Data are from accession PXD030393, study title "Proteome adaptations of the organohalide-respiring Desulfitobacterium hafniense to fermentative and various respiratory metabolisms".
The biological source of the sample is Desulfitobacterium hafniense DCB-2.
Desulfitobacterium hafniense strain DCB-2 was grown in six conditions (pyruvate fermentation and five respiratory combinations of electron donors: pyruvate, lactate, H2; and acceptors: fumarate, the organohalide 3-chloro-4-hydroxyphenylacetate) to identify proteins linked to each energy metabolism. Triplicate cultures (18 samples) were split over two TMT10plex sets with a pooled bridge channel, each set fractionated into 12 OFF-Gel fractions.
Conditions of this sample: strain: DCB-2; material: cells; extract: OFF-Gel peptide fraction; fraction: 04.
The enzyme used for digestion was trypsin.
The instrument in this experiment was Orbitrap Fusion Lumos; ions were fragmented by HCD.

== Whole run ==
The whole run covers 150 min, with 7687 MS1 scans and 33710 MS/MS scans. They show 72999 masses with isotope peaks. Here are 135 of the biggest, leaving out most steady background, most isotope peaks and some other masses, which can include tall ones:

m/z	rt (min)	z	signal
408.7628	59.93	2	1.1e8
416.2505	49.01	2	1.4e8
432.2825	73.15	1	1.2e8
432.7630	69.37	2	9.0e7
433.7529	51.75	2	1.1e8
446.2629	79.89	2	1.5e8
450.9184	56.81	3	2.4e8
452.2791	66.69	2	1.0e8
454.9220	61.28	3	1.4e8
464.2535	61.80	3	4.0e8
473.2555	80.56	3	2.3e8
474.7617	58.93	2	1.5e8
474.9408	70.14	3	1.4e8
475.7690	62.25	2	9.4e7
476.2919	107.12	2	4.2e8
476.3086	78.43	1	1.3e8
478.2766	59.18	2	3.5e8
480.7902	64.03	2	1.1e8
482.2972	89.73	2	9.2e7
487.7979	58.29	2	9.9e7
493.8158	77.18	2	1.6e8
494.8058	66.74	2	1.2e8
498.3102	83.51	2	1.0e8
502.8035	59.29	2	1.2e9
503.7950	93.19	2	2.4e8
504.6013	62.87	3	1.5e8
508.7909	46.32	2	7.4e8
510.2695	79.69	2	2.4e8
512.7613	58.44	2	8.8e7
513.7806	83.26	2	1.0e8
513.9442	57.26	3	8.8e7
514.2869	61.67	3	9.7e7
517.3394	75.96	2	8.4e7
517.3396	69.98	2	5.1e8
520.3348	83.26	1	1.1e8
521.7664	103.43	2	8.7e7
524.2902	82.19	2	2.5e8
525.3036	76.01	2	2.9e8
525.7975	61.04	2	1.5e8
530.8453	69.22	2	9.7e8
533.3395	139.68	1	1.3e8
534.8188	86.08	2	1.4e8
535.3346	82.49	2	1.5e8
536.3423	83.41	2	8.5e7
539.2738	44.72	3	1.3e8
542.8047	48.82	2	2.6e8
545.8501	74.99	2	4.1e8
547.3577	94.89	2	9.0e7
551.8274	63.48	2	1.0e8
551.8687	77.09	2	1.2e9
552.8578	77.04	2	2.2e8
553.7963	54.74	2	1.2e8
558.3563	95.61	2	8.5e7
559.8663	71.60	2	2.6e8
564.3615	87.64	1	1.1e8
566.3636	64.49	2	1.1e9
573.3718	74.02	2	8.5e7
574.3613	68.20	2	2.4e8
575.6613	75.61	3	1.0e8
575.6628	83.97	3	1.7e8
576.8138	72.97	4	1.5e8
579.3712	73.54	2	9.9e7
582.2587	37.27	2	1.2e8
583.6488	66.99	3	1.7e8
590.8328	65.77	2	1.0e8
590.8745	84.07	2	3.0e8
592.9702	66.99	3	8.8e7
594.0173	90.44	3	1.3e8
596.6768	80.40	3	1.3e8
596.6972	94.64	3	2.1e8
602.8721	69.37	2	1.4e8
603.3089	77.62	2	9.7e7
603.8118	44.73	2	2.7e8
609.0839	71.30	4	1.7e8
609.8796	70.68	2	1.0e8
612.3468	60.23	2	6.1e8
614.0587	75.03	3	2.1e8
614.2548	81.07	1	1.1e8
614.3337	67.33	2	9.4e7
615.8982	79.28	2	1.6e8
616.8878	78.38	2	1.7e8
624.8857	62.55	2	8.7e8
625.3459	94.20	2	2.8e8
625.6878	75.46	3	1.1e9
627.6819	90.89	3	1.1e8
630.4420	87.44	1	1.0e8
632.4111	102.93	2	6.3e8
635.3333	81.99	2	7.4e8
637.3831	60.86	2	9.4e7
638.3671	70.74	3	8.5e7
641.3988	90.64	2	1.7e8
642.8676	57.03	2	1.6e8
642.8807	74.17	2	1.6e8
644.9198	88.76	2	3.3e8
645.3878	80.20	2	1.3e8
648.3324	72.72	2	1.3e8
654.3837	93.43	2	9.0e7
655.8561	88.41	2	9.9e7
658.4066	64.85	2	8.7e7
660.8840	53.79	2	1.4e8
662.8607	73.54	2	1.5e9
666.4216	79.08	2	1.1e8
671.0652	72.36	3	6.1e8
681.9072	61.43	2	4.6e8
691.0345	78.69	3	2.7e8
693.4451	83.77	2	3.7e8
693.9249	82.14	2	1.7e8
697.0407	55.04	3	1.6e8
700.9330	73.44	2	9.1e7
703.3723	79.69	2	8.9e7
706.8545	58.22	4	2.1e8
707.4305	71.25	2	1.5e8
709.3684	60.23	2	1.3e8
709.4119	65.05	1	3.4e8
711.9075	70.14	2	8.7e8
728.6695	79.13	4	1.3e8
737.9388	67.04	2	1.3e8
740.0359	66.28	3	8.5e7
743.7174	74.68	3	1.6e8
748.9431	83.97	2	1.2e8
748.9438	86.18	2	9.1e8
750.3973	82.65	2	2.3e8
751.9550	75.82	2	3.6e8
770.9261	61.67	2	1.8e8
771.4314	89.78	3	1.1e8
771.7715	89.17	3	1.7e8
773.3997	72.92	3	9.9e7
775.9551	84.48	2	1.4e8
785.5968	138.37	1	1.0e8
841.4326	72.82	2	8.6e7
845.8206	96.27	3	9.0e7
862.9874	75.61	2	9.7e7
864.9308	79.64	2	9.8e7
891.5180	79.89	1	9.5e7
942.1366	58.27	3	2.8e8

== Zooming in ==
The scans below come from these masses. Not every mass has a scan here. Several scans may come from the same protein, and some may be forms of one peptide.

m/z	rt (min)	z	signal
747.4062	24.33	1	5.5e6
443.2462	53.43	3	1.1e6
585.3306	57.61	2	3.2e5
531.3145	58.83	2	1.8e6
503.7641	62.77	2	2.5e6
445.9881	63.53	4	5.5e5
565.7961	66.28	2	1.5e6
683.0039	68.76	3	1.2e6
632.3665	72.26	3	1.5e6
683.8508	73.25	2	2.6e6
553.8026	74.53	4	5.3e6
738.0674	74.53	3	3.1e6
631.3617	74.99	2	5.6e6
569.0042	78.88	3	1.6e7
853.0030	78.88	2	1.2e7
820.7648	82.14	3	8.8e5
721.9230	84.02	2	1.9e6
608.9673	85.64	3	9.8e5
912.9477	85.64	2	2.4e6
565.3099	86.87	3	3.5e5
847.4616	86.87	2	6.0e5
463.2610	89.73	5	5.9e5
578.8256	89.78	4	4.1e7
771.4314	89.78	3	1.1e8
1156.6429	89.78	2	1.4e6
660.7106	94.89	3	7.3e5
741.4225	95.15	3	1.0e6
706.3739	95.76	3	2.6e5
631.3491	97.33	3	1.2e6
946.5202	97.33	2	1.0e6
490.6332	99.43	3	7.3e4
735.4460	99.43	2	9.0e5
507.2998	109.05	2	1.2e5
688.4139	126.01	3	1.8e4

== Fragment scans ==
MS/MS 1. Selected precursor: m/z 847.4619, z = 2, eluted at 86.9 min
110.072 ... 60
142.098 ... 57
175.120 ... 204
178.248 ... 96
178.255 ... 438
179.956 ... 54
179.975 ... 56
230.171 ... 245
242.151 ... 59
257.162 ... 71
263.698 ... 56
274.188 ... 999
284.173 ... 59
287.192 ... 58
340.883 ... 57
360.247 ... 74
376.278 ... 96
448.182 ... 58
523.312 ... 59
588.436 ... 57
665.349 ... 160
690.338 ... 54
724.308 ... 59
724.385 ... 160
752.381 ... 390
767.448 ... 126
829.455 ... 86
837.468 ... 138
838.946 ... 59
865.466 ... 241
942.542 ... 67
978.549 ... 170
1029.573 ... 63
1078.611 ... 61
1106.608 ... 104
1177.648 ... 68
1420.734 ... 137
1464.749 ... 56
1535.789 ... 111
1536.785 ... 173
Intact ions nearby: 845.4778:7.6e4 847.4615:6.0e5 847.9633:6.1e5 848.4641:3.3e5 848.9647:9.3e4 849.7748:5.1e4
Best hit: [TMT6plex]-GTYNSIIQAAGDVR, probability 0.99
Source protein: Flagellar Assembly Protein A N-terminal region domain-containing protein (Dhaf_4099, B8FTL6)
Matched peaks:
175.12: y1
230.17: cleaved tag
242.15: int. IQ
257.16: y2-NH3
274.19: y2
287.19: b1
360.25: a2
523.31: a3
665.35: b4
724.39: a5
752.38: b5
829.46: y8
837.47: a6
838.95: p-NH3(2+)
865.47: b6
942.54: y9
978.55: b7
1029.57: y10
1078.61: a8
1106.61: b8
1177.65: b9
1420.73: b12

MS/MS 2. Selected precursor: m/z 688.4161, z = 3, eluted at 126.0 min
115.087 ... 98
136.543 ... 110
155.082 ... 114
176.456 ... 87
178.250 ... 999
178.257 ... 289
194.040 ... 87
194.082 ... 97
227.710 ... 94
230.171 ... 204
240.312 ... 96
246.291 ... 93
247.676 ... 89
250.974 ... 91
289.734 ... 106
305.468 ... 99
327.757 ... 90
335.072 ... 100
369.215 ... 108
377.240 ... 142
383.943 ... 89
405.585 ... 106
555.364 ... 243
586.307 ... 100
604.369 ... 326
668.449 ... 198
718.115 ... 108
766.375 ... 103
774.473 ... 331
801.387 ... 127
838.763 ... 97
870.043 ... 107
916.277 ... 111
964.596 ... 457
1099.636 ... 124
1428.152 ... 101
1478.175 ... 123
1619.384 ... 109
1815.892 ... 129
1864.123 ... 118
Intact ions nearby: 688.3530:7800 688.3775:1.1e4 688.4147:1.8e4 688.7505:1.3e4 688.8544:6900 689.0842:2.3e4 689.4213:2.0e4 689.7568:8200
Best hit: [TMT6plex]-FLGGLGPLDPQALPLLGR, probability 0.90
Source protein: Flagellar Assembly Protein A N-terminal region domain-containing protein (Dhaf_4099, B8FTL6)
Matched peaks:
230.17: cleaved tag
377.24: b1
555.36: y5
604.37: b4
668.45: y6
774.47: b6
964.60: y9
1099.64: b9

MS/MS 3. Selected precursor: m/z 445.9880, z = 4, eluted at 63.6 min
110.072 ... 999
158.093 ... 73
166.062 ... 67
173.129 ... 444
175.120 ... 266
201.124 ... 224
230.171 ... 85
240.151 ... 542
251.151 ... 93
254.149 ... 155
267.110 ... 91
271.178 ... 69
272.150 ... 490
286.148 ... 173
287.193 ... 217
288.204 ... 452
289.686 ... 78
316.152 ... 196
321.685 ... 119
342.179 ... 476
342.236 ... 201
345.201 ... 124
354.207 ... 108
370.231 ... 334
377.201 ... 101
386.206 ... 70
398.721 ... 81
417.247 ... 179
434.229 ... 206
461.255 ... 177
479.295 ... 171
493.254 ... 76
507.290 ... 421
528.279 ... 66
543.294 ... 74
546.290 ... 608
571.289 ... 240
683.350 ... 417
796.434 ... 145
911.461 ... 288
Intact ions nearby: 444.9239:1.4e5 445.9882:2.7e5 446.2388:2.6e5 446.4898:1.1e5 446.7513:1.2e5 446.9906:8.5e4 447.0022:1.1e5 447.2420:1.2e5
Best hit: [TMT6plex]-GM[Oxidation]HVTVDIHEEIR, probability 0.99
Source protein: Cobalamin (Vitamin B12) biosynthesis CbiX protein (Dhaf_1302, B8G240)
Matched peaks:
110.07: imm. H
158.09: y1-NH3
173.13: int. VT-CO
175.12: y1
201.12: int. VT
230.17: cleaved tag
251.15: int. IH
267.11: int. HE
271.18: y2-NH3
286.15: b3(2+)
287.19: b1
288.20: y2
316.15: int. TVD
342.18: y5(2+)
370.23: b2-CH4SO
377.20: b5-H2O(2+)
386.21: b5(2+)
398.72: y6(2+)
417.25: y3
434.23: b2
493.25: b7(2+)
507.29: b3-CH4SO
528.28: y4-H2O
543.29: a3
546.29: y4
571.29: b3
683.35: y5
796.43: y6
911.46: y7

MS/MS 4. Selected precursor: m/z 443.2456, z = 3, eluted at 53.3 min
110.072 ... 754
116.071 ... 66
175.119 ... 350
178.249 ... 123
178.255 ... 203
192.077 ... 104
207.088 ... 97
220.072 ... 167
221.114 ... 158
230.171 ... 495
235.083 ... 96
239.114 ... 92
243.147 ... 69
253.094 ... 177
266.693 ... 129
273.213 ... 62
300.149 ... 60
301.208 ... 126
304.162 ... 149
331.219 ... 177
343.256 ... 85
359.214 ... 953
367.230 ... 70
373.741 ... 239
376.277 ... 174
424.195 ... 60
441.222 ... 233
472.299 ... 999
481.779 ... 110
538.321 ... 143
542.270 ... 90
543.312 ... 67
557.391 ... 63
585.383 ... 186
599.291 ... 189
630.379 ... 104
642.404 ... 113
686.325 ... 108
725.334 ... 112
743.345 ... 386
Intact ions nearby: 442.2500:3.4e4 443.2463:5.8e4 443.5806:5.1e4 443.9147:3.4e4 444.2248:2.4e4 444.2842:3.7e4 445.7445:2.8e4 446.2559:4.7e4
Best hit: [TMT6plex]-ELIGSGTHER, probability 0.99
Source protein: Thioesterase superfamily protein (Dhaf_3066, B8G028)
Matched peaks:
110.07: imm. H
175.12: y1
221.11: y3(2+)
230.17: cleaved tag
239.11: int. TH
300.15: y5(2+)
304.16: y2
331.22: a1
359.21: b1
424.20: y3-NH3
441.22: y3
472.30: b2
542.27: y4
557.39: a3
585.38: b3
599.29: y5
642.40: b4
686.33: y6
725.33: y7-H2O
743.35: y7

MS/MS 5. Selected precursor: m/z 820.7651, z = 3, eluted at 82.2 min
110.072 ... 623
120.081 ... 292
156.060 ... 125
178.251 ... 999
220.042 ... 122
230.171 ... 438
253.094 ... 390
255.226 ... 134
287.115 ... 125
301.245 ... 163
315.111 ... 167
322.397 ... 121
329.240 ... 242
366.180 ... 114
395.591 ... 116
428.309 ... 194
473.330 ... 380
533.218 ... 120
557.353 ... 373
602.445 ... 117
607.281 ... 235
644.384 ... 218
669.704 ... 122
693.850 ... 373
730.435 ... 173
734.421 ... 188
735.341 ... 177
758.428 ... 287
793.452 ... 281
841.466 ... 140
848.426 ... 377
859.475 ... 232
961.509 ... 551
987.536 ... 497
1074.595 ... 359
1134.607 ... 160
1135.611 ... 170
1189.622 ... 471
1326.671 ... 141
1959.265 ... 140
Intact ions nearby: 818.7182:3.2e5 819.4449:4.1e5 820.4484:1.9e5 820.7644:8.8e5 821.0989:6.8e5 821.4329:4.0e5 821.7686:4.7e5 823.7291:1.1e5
Best hit: [TMT6plex]-VVESNTQFHDIIIQSSGNSR, probability 0.99
Source protein: Transcriptional regulator, GntR family (Dhaf_0297, B8G0U5)
Matched peaks:
110.07: imm. H
120.08: imm. F
230.17: cleaved tag
253.09: int. HD
301.25: a1
329.24: b1
366.18: int. HDI
428.31: b2
557.35: b3
607.28: y6
644.38: b4
693.85: b10(2+)
730.44: a5
735.34: y7
758.43: b5
841.47: b6-H2O
848.43: y8
859.48: b6
961.51: y9
987.54: b7
1074.60: y10
1134.61: b8
1135.61: b8+i
1189.62: y11
1326.67: y12

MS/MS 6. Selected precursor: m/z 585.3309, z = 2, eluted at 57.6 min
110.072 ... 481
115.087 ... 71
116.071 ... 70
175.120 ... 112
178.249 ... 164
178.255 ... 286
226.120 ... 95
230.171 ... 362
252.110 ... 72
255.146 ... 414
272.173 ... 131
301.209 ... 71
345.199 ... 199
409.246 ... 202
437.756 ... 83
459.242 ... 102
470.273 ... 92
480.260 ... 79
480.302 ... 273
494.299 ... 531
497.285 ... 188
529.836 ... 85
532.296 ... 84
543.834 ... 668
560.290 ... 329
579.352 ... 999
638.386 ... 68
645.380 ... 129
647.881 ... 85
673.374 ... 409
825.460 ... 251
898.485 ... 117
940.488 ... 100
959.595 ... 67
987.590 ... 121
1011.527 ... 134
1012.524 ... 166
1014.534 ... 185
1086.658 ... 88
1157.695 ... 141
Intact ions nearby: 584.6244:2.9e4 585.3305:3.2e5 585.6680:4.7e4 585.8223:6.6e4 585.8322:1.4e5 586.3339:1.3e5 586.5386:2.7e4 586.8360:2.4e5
Best hit: [TMT6plex]-DNTLPQPR, probability 0.99
Source protein: Serine-type D-Ala-D-Ala carboxypeptidase (Dhaf_2745, B8FWF9)
Matched peaks:
175.12: y1
230.17: cleaved tag
255.15: y2-NH3
272.17: y2
345.20: b1
459.24: b2
480.26: y4-NH3
497.29: y4
532.30: a3
560.29: b3
645.38: a4
673.37: b4
825.46: y7
898.49: b6

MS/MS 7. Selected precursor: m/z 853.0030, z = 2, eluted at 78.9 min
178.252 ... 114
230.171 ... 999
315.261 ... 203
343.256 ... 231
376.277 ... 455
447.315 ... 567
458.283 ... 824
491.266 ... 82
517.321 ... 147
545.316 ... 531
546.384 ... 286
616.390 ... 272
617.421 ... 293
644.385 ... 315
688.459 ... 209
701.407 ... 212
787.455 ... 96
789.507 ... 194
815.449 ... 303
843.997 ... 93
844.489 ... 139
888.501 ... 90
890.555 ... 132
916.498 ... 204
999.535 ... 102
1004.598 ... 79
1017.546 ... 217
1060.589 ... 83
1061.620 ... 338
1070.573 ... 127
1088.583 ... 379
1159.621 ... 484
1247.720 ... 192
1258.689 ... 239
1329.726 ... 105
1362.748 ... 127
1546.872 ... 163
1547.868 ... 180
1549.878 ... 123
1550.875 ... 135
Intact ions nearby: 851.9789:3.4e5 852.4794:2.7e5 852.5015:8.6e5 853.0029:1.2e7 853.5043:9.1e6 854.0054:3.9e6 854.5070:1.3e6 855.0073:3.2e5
Best hit: [TMT6plex]-LDSVGNTTAAVAK[TMT6plex], probability 0.99
Source protein: Putative K(+)-stimulated pyrophosphate-energized sodium pump (hppA, B8FXV7)
Matched peaks:
230.17: cleaved tag
315.26: a1
343.26: b1
376.28: y1
447.32: y2
458.28: b2
517.32: a3
545.32: b3
546.38: y3
616.39: a4
617.42: y4
644.39: b4
688.46: y5
701.41: b5
787.46: a6
789.51: y6
815.45: b6
844.00: p-H2O(2+)
844.49: p-NH3(2+)
888.50: a7
890.56: y7
916.50: b7
999.54: b8-H2O
1004.60: y8
1017.55: b8
1060.59: a9
1061.62: y9
1070.57: b9-H2O
1088.58: b9
1159.62: b10
1247.72: y11
1258.69: b11
1329.73: b12
1362.75: y12

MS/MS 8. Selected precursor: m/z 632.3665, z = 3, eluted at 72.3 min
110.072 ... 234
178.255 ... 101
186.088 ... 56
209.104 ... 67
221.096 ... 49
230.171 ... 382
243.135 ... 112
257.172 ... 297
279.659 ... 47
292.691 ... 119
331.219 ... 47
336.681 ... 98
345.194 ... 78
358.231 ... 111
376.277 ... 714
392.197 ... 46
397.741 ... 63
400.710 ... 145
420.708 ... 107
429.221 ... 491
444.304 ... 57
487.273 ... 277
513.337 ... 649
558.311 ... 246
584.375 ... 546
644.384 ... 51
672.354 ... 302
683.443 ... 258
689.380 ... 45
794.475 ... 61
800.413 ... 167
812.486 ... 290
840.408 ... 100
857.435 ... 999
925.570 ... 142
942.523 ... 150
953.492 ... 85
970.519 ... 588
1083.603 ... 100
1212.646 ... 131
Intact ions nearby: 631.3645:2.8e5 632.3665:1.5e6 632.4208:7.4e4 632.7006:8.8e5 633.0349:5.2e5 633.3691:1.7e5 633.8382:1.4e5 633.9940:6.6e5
Best hit: [TMT6plex]-QEANQGLIEVAHK[TMT6plex], probability 0.99
Source protein: Cobalamin (Vitamin B12) biosynthesis CbiX protein (Dhaf_1302, B8G240)
Matched peaks:
110.07: imm. H
186.09: int. AN
209.10: int. AH
230.17: cleaved tag
243.14: int. IE
257.17: y2(2+)
292.69: y3(2+)
358.23: b1
376.28: y1
397.74: y5-H2O(2+)
487.27: b2
513.34: y2
558.31: b3
584.38: y3
672.35: b4
683.44: y4
794.48: y5-H2O
800.41: b5
812.49: y5
840.41: b6-NH3
857.44: b6
925.57: y6
942.52: a7
953.49: b7-NH3
970.52: b7
1083.60: b8
1212.65: b9

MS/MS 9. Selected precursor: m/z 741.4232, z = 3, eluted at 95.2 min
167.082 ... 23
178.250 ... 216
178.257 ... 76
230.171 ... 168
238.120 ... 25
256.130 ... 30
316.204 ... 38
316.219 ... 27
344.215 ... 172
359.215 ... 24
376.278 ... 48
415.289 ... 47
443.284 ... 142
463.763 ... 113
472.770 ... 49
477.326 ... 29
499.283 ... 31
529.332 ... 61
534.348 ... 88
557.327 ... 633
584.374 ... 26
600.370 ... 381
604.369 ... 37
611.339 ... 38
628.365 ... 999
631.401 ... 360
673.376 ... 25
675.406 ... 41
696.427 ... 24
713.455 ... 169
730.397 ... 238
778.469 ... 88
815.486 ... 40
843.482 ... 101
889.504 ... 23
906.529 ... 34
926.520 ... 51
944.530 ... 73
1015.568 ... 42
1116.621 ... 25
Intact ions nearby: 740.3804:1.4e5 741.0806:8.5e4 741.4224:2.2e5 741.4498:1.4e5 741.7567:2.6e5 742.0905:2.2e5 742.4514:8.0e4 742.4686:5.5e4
Best hit: [TMT6plex]-ELGGSGITATTVQFPGTK[TMT6plex], probability 0.99
Source protein: Flagellar Assembly Protein A N-terminal region domain-containing protein (Dhaf_4099, B8FTL6)
Matched peaks:
230.17: cleaved tag
238.12: int. PGT-H2O
256.13: int. PGT
316.20: y4(2+)
359.22: b1
376.28: y1
477.33: y2
534.35: y3
631.40: y4
673.38: b5
730.40: b6
778.47: y5
815.49: a7
843.48: b7
889.50: y6-NH3
906.53: y6
926.52: b8-H2O
944.53: b8
1015.57: b9
1116.62: b10

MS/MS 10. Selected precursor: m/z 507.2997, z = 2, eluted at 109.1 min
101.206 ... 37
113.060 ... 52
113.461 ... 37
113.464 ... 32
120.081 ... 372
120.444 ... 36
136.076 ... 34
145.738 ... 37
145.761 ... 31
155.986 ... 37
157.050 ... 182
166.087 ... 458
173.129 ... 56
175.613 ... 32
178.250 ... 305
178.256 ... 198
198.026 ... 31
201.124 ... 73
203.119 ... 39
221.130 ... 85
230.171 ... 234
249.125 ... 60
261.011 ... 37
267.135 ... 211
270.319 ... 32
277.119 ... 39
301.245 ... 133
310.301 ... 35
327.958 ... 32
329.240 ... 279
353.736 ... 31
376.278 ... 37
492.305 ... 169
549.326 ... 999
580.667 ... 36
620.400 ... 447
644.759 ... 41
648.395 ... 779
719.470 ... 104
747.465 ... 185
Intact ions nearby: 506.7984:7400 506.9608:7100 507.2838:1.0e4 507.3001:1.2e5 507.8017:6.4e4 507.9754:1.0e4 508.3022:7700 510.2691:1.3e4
Best hit: [TMT6plex]-VYGVVTF, probability 0.99
Source protein: NADH dehydrogenase (Ubiquinone) 24 kDa subunit (Dhaf_1396, B8G2D4)
Matched peaks:
120.08: imm. F
136.08: imm. Y
166.09: y1
173.13: int. VT-CO
201.12: int. VT
230.17: cleaved tag
249.13: y2-H2O
267.14: y2
301.25: a1
329.24: b1
492.31: b2
549.33: b3
620.40: a4
648.40: b4
719.47: a5
747.47: b5

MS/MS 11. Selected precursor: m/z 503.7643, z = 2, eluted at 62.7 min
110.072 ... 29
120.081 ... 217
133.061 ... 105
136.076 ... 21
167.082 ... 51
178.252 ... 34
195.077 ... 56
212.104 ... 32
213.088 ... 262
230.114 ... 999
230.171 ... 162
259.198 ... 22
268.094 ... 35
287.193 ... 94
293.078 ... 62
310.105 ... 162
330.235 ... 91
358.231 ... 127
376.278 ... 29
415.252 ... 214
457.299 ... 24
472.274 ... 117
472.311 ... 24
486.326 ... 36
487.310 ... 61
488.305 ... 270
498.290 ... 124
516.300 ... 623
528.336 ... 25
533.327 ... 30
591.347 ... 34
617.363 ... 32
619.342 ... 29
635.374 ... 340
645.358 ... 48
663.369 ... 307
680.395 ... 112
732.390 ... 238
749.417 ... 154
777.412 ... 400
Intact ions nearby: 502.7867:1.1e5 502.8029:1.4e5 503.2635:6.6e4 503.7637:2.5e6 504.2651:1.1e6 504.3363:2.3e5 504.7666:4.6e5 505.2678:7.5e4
Best hit: [TMT6plex]-GAGTFNPN, probability 0.99
Source protein: Glycine--tRNA ligase alpha subunit (glyQ, B8FUJ1)
Matched peaks:
120.08: imm. F
133.06: y1
212.10: y2-H2O
213.09: y2-NH3
230.11: y2
230.17: cleaved tag
259.20: a1
287.19: b1
330.24: a2
358.23: b2
415.25: b3
488.31: a4
498.29: b4-H2O
516.30: b4
635.37: a5
645.36: b5-H2O
663.37: b5
749.42: a6
777.41: b6

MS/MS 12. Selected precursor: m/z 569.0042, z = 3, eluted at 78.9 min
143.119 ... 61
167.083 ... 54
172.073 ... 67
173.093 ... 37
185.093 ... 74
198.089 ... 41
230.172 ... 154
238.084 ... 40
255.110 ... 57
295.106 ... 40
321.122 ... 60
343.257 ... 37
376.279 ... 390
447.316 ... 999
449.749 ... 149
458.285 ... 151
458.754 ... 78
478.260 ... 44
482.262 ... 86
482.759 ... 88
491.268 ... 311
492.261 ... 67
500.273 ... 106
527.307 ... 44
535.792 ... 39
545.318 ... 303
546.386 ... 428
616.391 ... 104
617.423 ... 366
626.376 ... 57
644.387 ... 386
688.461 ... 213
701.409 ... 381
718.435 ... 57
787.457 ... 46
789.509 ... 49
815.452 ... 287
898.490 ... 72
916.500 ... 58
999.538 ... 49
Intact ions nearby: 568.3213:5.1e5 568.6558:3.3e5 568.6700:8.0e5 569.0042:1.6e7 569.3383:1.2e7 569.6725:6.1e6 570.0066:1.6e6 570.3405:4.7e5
Same neutral mass as scan 7, in a different charge state and at about the same time. The peaks in common include that scan's b6, b7, y1, y2, y3, y4, y5 and y6.
Best hit: [TMT6plex]-LDSVGNTTAAVAK[TMT6plex], probability 0.99
Source protein: Putative K(+)-stimulated pyrophosphate-energized sodium pump (hppA, B8FXV7)
Matched peaks:
172.07: int. GN
173.09: int. TA
230.17: cleaved tag
343.26: b1
376.28: y1
447.32: y2
458.29: b2
527.31: b3-H2O
545.32: b3
546.39: y3
616.39: a4
617.42: y4
626.38: b4-H2O
644.39: b4
688.46: y5
701.41: b5
787.46: a6
789.51: y6
815.45: b6
898.49: b7-H2O
916.50: b7
999.54: b8-H2O

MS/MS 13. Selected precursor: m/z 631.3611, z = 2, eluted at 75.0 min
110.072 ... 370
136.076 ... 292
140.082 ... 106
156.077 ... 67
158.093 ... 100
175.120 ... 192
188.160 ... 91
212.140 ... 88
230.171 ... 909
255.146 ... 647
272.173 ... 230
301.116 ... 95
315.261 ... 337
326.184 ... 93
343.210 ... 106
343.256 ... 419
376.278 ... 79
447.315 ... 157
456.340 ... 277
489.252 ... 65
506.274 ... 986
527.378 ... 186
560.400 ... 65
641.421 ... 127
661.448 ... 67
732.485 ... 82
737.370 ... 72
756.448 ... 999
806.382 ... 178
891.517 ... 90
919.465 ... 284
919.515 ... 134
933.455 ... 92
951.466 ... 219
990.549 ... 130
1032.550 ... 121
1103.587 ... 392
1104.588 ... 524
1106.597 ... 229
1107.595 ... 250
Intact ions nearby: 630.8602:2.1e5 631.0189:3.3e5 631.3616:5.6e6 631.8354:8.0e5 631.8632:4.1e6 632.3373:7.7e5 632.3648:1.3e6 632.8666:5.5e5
Best hit: [TMT6plex]-IIANDYAPR, probability 0.99
Source protein: LL-diaminopimelate aminotransferase (dapL, Q18T09)
Matched peaks:
136.08: imm. Y
158.09: y1-NH3
175.12: y1
230.17: cleaved tag
255.15: y2-NH3
272.17: y2
301.12: int. AND
315.26: a1
326.18: y3-NH3
343.21: y3
343.26: b1
456.34: b2
489.25: y4-NH3
506.27: y4
527.38: b3
641.42: b4
756.45: b5
806.38: y7
891.52: a6
919.47: y8
919.52: b6
990.55: b7

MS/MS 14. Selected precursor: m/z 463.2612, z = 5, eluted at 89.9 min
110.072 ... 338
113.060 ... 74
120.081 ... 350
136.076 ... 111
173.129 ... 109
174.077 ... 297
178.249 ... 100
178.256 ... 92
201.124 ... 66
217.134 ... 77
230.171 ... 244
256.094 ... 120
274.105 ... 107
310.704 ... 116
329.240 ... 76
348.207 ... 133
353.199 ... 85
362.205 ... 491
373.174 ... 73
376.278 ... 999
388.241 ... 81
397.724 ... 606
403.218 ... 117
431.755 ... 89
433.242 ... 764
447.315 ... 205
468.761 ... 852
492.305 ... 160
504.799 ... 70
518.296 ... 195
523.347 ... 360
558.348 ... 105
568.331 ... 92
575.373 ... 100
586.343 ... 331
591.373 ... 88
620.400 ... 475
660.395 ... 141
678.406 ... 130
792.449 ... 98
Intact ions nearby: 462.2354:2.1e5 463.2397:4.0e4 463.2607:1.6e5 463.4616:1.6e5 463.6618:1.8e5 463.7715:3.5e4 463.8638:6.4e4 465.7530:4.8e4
Best hit: [TMT6plex]-GTPTHAAAVIGDTVGDPFK[TMT6plex], probability 0.99
Source protein: Putative K(+)-stimulated pyrophosphate-energized sodium pump (hppA, B8FXV7)
Matched peaks:
110.07: imm. H
120.08: imm. F
173.13: int. TV-CO
201.12: int. TV
230.17: cleaved tag
256.09: int. GDT-H2O
274.11: int. GDT
310.70: y3(2+)
353.20: b5-H2O(2+)
362.21: b5(2+)
373.17: int. GDTV
376.28: y1
388.24: b2
397.72: b6(2+)
433.24: b7(2+)
468.76: b8(2+)
518.30: b9(2+)
523.35: y2
558.35: a4
568.33: b4-H2O
586.34: b4
620.40: y3
792.45: y5

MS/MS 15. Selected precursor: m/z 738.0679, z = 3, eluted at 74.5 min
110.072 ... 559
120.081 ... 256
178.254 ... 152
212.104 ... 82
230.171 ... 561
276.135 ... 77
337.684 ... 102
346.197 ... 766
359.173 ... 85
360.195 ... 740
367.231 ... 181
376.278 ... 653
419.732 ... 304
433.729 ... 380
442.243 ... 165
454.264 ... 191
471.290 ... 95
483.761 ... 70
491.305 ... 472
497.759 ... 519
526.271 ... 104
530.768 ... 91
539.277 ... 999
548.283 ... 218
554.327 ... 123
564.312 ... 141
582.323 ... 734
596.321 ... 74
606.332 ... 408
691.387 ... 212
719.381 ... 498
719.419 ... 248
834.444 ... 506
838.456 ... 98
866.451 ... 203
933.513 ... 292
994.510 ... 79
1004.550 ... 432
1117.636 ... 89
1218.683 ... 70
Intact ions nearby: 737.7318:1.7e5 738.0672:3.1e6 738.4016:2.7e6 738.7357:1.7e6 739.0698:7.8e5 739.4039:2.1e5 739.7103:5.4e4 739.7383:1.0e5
Best hit: [TMT6plex]-HSQHFQTIAVDIDDK[TMT6plex], probability 0.99
Source protein: NAD-dependent epimerase/dehydratase (Dhaf_4463, B8FVR4)
Matched peaks:
110.07: imm. H
120.08: imm. F
230.17: cleaved tag
276.14: int. FQ
360.20: b4(2+)
367.23: b1
376.28: y1
433.73: b5(2+)
454.26: b2
491.31: y2
497.76: b6(2+)
539.28: b7-H2O(2+)
548.28: b7(2+)
554.33: a3
564.31: b3-H2O
582.32: b3
606.33: y3
691.39: a4
719.38: b4
719.42: y4
834.44: y5
838.46: a5
866.45: b5
933.51: y6
994.51: b6
1004.55: y7
1117.64: y8
1218.68: y9

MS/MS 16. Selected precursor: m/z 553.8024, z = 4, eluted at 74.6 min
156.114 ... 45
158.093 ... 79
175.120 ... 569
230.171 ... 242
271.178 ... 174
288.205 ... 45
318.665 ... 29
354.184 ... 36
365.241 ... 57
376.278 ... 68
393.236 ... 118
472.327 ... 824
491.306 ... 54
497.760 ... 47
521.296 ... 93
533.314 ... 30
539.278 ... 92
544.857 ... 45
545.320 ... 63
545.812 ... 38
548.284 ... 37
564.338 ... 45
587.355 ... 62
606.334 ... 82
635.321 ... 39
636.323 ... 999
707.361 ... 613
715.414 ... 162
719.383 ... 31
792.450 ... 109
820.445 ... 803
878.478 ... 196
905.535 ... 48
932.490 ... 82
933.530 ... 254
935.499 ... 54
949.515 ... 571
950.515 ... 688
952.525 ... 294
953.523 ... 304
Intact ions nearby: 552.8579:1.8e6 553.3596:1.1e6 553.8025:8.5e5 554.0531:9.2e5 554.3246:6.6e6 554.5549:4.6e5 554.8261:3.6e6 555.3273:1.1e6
The same neutral mass as scan 15, in a different charge state and at about the same time. Recurring here: that scan's b4, b6(2+), b7(2+), y1, y2 and y3.
Best hit: [TMT6plex]-HSQHFQTIAVDIDDK[TMT6plex], probability 0.90
Source protein: NAD-dependent epimerase/dehydratase (Dhaf_4463, B8FVR4)
Matched peaks:
230.17: cleaved tag
376.28: y1
491.31: y2
497.76: b6(2+)
539.28: b7-H2O(2+)
548.28: b7(2+)
606.33: y3
719.38: b4

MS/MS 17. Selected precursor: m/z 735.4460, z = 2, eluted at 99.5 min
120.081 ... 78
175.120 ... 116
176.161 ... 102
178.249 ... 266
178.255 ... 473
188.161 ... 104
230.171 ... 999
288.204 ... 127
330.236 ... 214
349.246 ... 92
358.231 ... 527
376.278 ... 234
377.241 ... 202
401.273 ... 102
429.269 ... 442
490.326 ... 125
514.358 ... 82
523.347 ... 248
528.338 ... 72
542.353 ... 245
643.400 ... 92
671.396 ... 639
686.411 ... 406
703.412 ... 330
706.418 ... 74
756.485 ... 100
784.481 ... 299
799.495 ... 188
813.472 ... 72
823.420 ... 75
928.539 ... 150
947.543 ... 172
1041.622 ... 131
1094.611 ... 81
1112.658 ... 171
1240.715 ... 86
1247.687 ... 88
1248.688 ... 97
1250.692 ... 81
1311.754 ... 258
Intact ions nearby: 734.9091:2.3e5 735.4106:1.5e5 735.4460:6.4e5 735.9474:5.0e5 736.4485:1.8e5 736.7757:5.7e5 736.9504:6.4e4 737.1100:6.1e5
Best hit: [TMT6plex]-QALEIYFK[TMT6plex], probability 0.99
Source protein: NAD-dependent epimerase/dehydratase (Dhaf_4463, B8FVR4)
Matched peaks:
120.08: imm. F
230.17: cleaved tag
330.24: a1
358.23: b1
376.28: y1
401.27: a2
429.27: b2
514.36: a3
523.35: y2
542.35: b3
643.40: a4
671.40: b4
686.41: y3
756.49: a5
784.48: b5
799.50: y4
928.54: y5
947.54: b6
1041.62: y6
1094.61: b7
1112.66: y7

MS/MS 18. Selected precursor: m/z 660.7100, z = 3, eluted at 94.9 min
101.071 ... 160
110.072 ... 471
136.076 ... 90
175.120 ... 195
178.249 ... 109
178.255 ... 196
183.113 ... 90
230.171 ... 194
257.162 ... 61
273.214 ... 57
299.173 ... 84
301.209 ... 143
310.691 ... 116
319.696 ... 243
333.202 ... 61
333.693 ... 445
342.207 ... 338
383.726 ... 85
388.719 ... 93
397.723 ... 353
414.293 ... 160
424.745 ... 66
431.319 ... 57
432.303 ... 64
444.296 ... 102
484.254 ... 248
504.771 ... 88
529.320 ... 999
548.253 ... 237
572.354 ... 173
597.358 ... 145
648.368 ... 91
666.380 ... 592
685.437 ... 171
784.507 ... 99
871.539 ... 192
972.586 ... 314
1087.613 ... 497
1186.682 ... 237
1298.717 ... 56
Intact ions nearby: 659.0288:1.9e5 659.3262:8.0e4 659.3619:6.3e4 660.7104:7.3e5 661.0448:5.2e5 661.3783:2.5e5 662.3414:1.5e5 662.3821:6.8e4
Best hit: [TMT6plex]-ALN[Deamidated]HQVDTSVLQGLVR, probability 0.99
Source protein: Polysulphide reductase NrfD (Dhaf_4619, B8FXL9)
Matched peaks:
101.07: imm. Q
110.07: imm. H
175.12: y1
230.17: cleaved tag
257.16: y2-NH3
273.21: a1
299.17: int. LQG
301.21: b1
333.69: b4(2+)
388.72: b5-H2O(2+)
397.72: b5(2+)
414.29: b2
444.30: y4
504.77: b7(2+)
529.32: b3
572.35: y5
648.37: b4-H2O
666.38: b4
685.44: y6
784.51: y7
871.54: y8
972.59: y9
1087.61: y10
1186.68: y11

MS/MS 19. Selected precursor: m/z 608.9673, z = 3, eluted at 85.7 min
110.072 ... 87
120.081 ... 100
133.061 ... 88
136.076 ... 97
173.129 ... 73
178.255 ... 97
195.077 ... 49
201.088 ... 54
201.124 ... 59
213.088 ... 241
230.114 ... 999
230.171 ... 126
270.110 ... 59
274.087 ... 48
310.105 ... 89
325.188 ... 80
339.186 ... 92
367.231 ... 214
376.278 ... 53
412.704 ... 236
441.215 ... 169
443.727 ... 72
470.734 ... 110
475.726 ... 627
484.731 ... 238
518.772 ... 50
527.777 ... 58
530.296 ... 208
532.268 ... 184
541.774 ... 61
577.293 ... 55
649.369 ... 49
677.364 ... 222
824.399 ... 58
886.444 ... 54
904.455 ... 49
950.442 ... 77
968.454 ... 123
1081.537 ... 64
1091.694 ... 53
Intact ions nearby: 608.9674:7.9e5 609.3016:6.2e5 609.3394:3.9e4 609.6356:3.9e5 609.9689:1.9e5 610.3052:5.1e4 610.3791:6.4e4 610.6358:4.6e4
Best hit: [TMT6plex]-HYFM[Oxidation]GSLAESLNPN, probability 0.99
Source protein: Uncharacterized protein (Dhaf_3280, B8G2E8)
Matched peaks:
110.07: imm. H
120.08: imm. F
133.06: y1
136.08: imm. Y
173.13: int. SL-CO
201.09: int. AE
201.12: int. SL
213.09: y2-NH3
230.11: y2
230.17: cleaved tag
325.19: int. LNP
339.19: b3(2+)
367.23: b1
412.70: b4(2+)
441.22: b5(2+)
475.73: b6-H2O(2+)
484.73: b6(2+)
530.30: b2
532.27: b7-H2O(2+)
649.37: a3
677.36: b3
824.40: b4
904.46: b6-CH4SO
950.44: b6-H2O
968.45: b6
1081.54: b7

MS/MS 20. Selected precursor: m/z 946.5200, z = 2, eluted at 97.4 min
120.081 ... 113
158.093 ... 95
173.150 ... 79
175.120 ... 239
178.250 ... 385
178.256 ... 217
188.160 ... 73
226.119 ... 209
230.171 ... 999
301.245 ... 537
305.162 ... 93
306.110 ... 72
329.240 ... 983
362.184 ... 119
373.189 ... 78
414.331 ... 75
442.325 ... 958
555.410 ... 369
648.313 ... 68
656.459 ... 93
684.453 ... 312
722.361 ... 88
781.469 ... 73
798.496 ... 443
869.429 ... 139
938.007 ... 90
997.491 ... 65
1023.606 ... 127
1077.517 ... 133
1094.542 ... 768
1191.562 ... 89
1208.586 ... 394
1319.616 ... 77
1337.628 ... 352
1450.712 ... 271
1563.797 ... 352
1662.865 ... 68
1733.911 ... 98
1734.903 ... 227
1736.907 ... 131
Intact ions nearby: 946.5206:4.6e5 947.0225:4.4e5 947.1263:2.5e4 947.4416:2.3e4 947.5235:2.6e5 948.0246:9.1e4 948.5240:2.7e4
Best hit: [TMT6plex]-VLIENPQFGNATGFR, probability 0.99
Source protein: Uncharacterized protein (Dhaf_3280, B8G2E8)
Matched peaks:
120.08: imm. F
158.09: y1-NH3
175.12: y1
226.12: int. PQ
230.17: cleaved tag
301.25: a1
305.16: y2-NH3
329.24: b1
362.18: y3-NH3
373.19: int. PQF
414.33: a2
442.33: b2
555.41: b3
648.31: y6-NH3
656.46: a4
684.45: b4
722.36: y7
781.47: b5-NH3
798.50: b5
869.43: y8
938.01: p-NH3(2+)
997.49: y9
1023.61: b7
1077.52: y10-NH3
1094.54: y10
1191.56: y11-NH3
1208.59: y11
1319.62: y12-H2O
1337.63: y12
1450.71: y13
1563.80: y14

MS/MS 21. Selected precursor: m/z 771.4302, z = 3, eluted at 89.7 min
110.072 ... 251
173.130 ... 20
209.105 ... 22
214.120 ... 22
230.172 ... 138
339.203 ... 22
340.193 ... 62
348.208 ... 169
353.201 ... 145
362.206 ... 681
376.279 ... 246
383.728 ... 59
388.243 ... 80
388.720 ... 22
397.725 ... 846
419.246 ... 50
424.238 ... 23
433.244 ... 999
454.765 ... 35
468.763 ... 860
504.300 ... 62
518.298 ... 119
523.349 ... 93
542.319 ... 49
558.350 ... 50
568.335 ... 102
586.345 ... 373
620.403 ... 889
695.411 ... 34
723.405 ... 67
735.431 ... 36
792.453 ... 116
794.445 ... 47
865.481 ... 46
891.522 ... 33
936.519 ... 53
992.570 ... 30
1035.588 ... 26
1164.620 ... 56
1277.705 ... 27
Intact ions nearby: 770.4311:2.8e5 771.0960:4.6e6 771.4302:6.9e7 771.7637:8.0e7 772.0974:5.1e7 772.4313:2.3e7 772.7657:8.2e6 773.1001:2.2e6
Same neutral mass as scan 14, in a different charge state and at about the same time. Recurring here: scan 14's b6(2+), b7(2+), b8(2+), b9(2+), y1, y2, y3 and y5.
Best hit: [TMT6plex]-GTPTHAAAVIGDTVGDPFK[TMT6plex], probability 0.99
Source protein: Putative K(+)-stimulated pyrophosphate-energized sodium pump (hppA, B8FXV7)
Matched peaks:
110.07: imm. H
209.11: int. HA
214.12: int. AAA
230.17: cleaved tag
353.20: b5-H2O(2+)
362.21: b5(2+)
376.28: y1
388.24: b2
388.72: b6-H2O(2+)
397.73: b6(2+)
424.24: b7-H2O(2+)
433.24: b7(2+)
468.76: b8(2+)
518.30: b9(2+)
523.35: y2
558.35: a4
568.34: b4-H2O
586.35: b4
620.40: y3
695.41: a5
723.41: b5
735.43: y4
792.45: y5
794.45: b6
865.48: b7
891.52: y6
936.52: b8
992.57: y7
1035.59: b9
1164.62: y9
1277.71: y10

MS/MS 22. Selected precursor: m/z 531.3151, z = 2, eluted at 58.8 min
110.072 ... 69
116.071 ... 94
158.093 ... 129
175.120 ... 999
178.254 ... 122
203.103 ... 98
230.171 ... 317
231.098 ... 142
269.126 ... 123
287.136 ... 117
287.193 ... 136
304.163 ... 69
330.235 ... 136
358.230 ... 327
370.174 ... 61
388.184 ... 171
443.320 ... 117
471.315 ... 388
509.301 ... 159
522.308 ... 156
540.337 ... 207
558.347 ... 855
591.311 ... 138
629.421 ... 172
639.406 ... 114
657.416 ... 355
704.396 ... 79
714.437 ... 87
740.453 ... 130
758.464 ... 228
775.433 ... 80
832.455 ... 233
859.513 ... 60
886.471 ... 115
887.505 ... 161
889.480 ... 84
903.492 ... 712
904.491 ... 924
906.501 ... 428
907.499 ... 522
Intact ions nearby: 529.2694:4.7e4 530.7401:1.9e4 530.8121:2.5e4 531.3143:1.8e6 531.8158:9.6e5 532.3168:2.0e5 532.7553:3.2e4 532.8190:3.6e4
Best hit: [TMT6plex]-GAISVTER, probability 0.99
Source protein: Glycine--tRNA ligase alpha subunit (glyQ, B8FUJ1)
Matched peaks:
158.09: y1-NH3
175.12: y1
203.10: int. TE-CO
230.17: cleaved tag
231.10: int. TE
287.14: y2-NH3
287.19: b1
304.16: y2
330.24: a2
358.23: b2
388.18: y3-NH3
443.32: a3
471.32: b3
522.31: p-H2O(2+)
540.34: b4-H2O
558.35: b4
591.31: y5
629.42: a5
639.41: b5-H2O
657.42: b5
704.40: y6
740.45: b6-H2O
758.46: b6
775.43: y7
859.51: a7
887.51: b7

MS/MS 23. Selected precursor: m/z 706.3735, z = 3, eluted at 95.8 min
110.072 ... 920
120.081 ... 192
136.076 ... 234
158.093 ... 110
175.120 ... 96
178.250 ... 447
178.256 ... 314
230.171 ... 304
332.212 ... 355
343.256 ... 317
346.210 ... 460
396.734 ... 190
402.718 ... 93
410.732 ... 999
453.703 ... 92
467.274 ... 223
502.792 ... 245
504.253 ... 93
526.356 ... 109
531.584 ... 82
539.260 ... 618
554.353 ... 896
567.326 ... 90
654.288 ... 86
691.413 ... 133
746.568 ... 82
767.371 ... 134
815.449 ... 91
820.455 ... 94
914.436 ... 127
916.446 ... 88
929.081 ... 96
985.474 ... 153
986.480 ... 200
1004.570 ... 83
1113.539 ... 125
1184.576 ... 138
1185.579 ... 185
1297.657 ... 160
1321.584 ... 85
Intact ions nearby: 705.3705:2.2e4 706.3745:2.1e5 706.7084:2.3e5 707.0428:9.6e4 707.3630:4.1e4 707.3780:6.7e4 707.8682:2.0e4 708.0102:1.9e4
Best hit: [TMT6plex]-LPNHELAQAFLDGSYGR, probability 0.99
Source protein: Dehydrogenase (Dhaf_4222, B8FUF9)
Matched peaks:
110.07: imm. H
120.08: imm. F
136.08: imm. Y
158.09: y1-NH3
175.12: y1
230.17: cleaved tag
343.26: b1
346.21: b4(2+)
410.73: b5(2+)
467.27: b6(2+)
502.79: b7(2+)
526.36: a3
539.26: y5
554.35: b3
654.29: y6
691.41: b4
767.37: y7
820.46: b5
914.44: y8
985.47: y9
1004.57: b7
1113.54: y10
1184.58: y11
1185.58: y11+i
1297.66: y12

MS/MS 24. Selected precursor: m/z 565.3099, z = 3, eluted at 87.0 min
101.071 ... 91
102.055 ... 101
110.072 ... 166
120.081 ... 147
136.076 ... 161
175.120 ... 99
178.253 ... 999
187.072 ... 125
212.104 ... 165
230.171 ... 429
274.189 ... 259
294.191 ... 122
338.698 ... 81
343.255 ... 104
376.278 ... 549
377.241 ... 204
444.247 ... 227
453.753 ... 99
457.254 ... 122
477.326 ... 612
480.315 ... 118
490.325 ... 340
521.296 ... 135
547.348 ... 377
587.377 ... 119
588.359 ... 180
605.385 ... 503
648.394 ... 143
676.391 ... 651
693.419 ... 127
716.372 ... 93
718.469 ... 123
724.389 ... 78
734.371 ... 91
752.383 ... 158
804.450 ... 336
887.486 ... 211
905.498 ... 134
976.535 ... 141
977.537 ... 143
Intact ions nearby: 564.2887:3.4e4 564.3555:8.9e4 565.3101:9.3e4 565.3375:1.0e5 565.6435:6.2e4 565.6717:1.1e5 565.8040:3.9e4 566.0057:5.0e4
The same neutral mass as scan 1, at another charge and at about the same time. Recurring here: scan 1's b5, y1 and y2.
Best hit: [TMT6plex]-GTYNSIIQAAGDVR, probability 0.90
Source protein: Flagellar Assembly Protein A N-terminal region domain-containing protein (Dhaf_4099, B8FTL6)
Matched peaks:
101.07: imm. Q
136.08: imm. Y
175.12: y1
230.17: cleaved tag
274.19: y2
716.37: y7
734.37: b5-H2O
752.38: b5

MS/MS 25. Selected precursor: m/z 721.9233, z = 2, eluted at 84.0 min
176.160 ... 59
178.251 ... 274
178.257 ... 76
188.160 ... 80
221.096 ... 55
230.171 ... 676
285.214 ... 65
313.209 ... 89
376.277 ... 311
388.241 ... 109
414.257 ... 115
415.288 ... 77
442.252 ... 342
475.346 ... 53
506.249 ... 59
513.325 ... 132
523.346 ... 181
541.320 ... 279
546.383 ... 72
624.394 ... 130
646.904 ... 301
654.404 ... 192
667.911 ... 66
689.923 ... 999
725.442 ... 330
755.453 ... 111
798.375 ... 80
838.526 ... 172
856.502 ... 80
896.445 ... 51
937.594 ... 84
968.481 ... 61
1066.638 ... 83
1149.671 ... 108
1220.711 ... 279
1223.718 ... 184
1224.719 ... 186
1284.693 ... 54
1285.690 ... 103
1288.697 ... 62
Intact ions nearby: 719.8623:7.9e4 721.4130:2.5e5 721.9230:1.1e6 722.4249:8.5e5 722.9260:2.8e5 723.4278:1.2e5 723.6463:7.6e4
Best hit: [TMT6plex]-M[Oxidation]EVITTFK[TMT6plex], probability 0.99
Source protein: Polysulphide reductase NrfD (Dhaf_4619, B8FXL9)
Matched peaks:
230.17: cleaved tag
376.28: y1
442.25: b2-CH4SO
506.25: b2
523.35: y2
541.32: b3-CH4SO
624.39: y3
654.40: b4-CH4SO
689.92: p-CH4SO(2+)
725.44: y4
755.45: b5-CH4SO
838.53: y5
856.50: b6-CH4SO
937.59: y6
1066.64: y7

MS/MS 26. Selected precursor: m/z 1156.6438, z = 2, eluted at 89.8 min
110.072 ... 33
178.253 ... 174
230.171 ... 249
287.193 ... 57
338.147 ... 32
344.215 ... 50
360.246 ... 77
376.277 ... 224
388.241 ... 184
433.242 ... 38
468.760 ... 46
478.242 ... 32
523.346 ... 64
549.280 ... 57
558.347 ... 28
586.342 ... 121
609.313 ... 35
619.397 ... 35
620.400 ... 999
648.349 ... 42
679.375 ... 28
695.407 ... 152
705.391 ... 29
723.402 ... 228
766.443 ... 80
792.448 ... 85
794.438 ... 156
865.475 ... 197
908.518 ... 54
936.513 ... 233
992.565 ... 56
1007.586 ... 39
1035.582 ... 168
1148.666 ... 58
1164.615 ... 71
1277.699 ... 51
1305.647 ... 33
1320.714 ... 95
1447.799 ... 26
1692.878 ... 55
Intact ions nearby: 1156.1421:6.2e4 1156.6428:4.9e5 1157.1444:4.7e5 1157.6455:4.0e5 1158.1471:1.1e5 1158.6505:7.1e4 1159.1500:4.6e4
Same neutral mass as scan 14, at another charge and at about the same time. Recurring here: that scan's b2, b4, y1, y2, y3 and y5.
Best hit: [TMT6plex]-GTPTHAAAVIGDTVGDPFK[TMT6plex], probability 0.99
Source protein: Putative K(+)-stimulated pyrophosphate-energized sodium pump (hppA, B8FXV7)
Matched peaks:
110.07: imm. H
230.17: cleaved tag
287.19: b1
360.25: a2
376.28: y1
388.24: b2
478.24: int. PTHAA
523.35: y2
549.28: int. PTHAAA
558.35: a4
586.34: b4
620.40: y3
695.41: a5
705.39: b5-H2O
723.40: b5
766.44: a6
792.45: y5
794.44: b6
865.48: b7
908.52: a8
936.51: b8
992.57: y7
1007.59: a9
1035.58: b9
1148.67: b10
1164.62: y9
1277.70: y10
1320.71: b12
1447.80: y12
1692.88: b16

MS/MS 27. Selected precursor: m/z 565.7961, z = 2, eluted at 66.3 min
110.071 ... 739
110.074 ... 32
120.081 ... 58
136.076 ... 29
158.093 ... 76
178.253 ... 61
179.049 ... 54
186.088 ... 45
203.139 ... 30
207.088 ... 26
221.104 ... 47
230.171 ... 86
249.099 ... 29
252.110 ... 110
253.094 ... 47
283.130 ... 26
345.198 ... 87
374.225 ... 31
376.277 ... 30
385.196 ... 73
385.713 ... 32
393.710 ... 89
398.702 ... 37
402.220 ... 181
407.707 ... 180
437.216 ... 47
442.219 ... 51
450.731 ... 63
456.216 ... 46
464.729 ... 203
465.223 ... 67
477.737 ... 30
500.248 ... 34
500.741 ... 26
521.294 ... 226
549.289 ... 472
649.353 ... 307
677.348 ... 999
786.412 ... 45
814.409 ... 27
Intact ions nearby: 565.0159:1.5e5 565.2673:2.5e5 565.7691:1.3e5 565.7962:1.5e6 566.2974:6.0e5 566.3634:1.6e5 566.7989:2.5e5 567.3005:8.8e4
Best hit: [TMT6plex]-DGFQHNAL, probability 0.99
Source protein: NAD-dependent epimerase/dehydratase (Dhaf_4463, B8FVR4)
Matched peaks:
110.07: imm. H
120.08: imm. F
158.09: int. NA-CO
186.09: int. NA
203.14: y2
230.17: cleaved tag
252.11: int. HN
345.20: b1
374.23: a2
398.70: b5-H2O(2+)
402.22: b2
407.71: b5(2+)
437.22: y4-NH3
456.22: b6-NH3(2+)
464.73: b6(2+)
500.25: b7(2+)
521.29: a3
549.29: b3
649.35: a4
677.35: b4
786.41: a5
814.41: b5

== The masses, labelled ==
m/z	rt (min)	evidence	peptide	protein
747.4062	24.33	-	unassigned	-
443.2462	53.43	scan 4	[TMT6plex]-ELIGSGTHER	Thioesterase superfamily protein (B8G028)
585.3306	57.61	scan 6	[TMT6plex]-DNTLPQPR	Serine-type D-Ala-D-Ala carboxypeptidase (B8FWF9)
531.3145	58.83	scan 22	[TMT6plex]-GAISVTER	glyQ
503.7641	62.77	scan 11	[TMT6plex]-GAGTFNPN	glyQ
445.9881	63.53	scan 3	[TMT6plex]-GM[Oxidation]HVTVDIHEEIR	Cobalamin (Vitamin B12) biosynthesis CbiX protein (B8G240)
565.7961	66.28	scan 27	[TMT6plex]-DGFQHNAL	NAD-dependent epimerase/dehydratase (B8FVR4)
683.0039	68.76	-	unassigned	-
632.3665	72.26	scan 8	[TMT6plex]-QEANQGLIEVAHK[TMT6plex]	Cobalamin (Vitamin B12) biosynthesis CbiX protein (B8G240)
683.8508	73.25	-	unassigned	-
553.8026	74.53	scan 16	[TMT6plex]-HSQHFQTIAVDIDDK[TMT6plex]	NAD-dependent epimerase/dehydratase (B8FVR4)
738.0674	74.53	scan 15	[TMT6plex]-HSQHFQTIAVDIDDK[TMT6plex]	NAD-dependent epimerase/dehydratase (B8FVR4)
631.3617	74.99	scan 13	[TMT6plex]-IIANDYAPR	dapL
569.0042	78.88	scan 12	[TMT6plex]-LDSVGNTTAAVAK[TMT6plex]	hppA
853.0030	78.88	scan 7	[TMT6plex]-LDSVGNTTAAVAK[TMT6plex]	hppA
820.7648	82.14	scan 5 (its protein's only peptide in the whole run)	[TMT6plex]-VVESNTQFHDIIIQSSGNSR	Transcriptional regulator, GntR family (B8G0U5) (rests on one peptide)
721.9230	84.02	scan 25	[TMT6plex]-M[Oxidation]EVITTFK[TMT6plex]	Polysulphide reductase NrfD (B8FXL9)
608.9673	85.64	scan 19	[TMT6plex]-HYFM[Oxidation]GSLAESLNPN	Uncharacterized protein (B8G2E8)
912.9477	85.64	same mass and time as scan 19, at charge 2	[TMT6plex]-HYFM[Oxidation]GSLAESLNPN	Uncharacterized protein (B8G2E8)
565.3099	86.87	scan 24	[TMT6plex]-GTYNSIIQAAGDVR	Flagellar Assembly Protein A N-terminal region domain-containing protein (B8FTL6)
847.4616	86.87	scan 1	[TMT6plex]-GTYNSIIQAAGDVR	Flagellar Assembly Protein A N-terminal region domain-containing protein (B8FTL6)
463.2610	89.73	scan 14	[TMT6plex]-GTPTHAAAVIGDTVGDPFK[TMT6plex]	hppA
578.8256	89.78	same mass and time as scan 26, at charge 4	[TMT6plex]-GTPTHAAAVIGDTVGDPFK[TMT6plex]	hppA
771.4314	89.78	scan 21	[TMT6plex]-GTPTHAAAVIGDTVGDPFK[TMT6plex]	hppA
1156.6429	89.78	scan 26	[TMT6plex]-GTPTHAAAVIGDTVGDPFK[TMT6plex]	hppA
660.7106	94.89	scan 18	[TMT6plex]-ALN[Deamidated]HQVDTSVLQGLVR	Polysulphide reductase NrfD (B8FXL9)
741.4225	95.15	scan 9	[TMT6plex]-ELGGSGITATTVQFPGTK[TMT6plex]	Flagellar Assembly Protein A N-terminal region domain-containing protein (B8FTL6)
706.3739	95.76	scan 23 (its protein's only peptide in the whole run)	[TMT6plex]-LPNHELAQAFLDGSYGR	Dehydrogenase (B8FUF9) (rests on one peptide)
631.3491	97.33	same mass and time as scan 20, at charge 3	[TMT6plex]-VLIENPQFGNATGFR	Uncharacterized protein (B8G2E8)
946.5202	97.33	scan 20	[TMT6plex]-VLIENPQFGNATGFR	Uncharacterized protein (B8G2E8)
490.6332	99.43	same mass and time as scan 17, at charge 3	[TMT6plex]-QALEIYFK[TMT6plex]	NAD-dependent epimerase/dehydratase (B8FVR4)
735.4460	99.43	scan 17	[TMT6plex]-QALEIYFK[TMT6plex]	NAD-dependent epimerase/dehydratase (B8FVR4)
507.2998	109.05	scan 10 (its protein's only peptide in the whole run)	[TMT6plex]-VYGVVTF	NADH dehydrogenase (Ubiquinone) 24 kDa subunit (B8G2D4) (rests on one peptide)
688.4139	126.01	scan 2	[TMT6plex]-FLGGLGPLDPQALPLLGR	Flagellar Assembly Protein A N-terminal region domain-containing protein (B8FTL6)

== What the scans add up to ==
- Scans 1, 2, 9 and 24: 3 peptides of Flagellar Assembly Protein A N-terminal region domain-containing protein (Dhaf_4099, B8FTL6). These scans cover residues 443-460, 503-516 and 536-553 of its 598 residues.
- Scans 3 and 8: 2 peptides of Cobalamin (Vitamin B12) biosynthesis CbiX protein (Dhaf_1302, B8G240). These scans cover residues 15-27 and 73-85 of its 122 residues.
- Scans 7, 12, 14, 21 and 26: 2 peptides of Putative K(+)-stimulated pyrophosphate-energized sodium pump (hppA, B8FXV7). These scans cover residues 450-462 and 627-645 of its 671 residues.
- Scans 11 and 22: 2 peptides of Glycine--tRNA ligase alpha subunit (glyQ, B8FUJ1). These scans cover residues 30-37 and 250-257 of its 296 residues.
- Scans 15, 16, 17 and 27: 3 peptides of NAD-dependent epimerase/dehydratase (Dhaf_4463, B8FVR4). These scans cover residues 25-39, 78-85 and 146-153 of its 285 residues.
- Scans 18 and 25: 2 peptides of Polysulphide reductase NrfD (Dhaf_4619, B8FXL9). These scans cover residues 1-8 and 240-255 of its 416 residues.
- Scans 19 and 20: 2 peptides of Uncharacterized protein (Dhaf_3280, B8G2E8). These scans cover residues 76-89 and 337-351 of its 369 residues.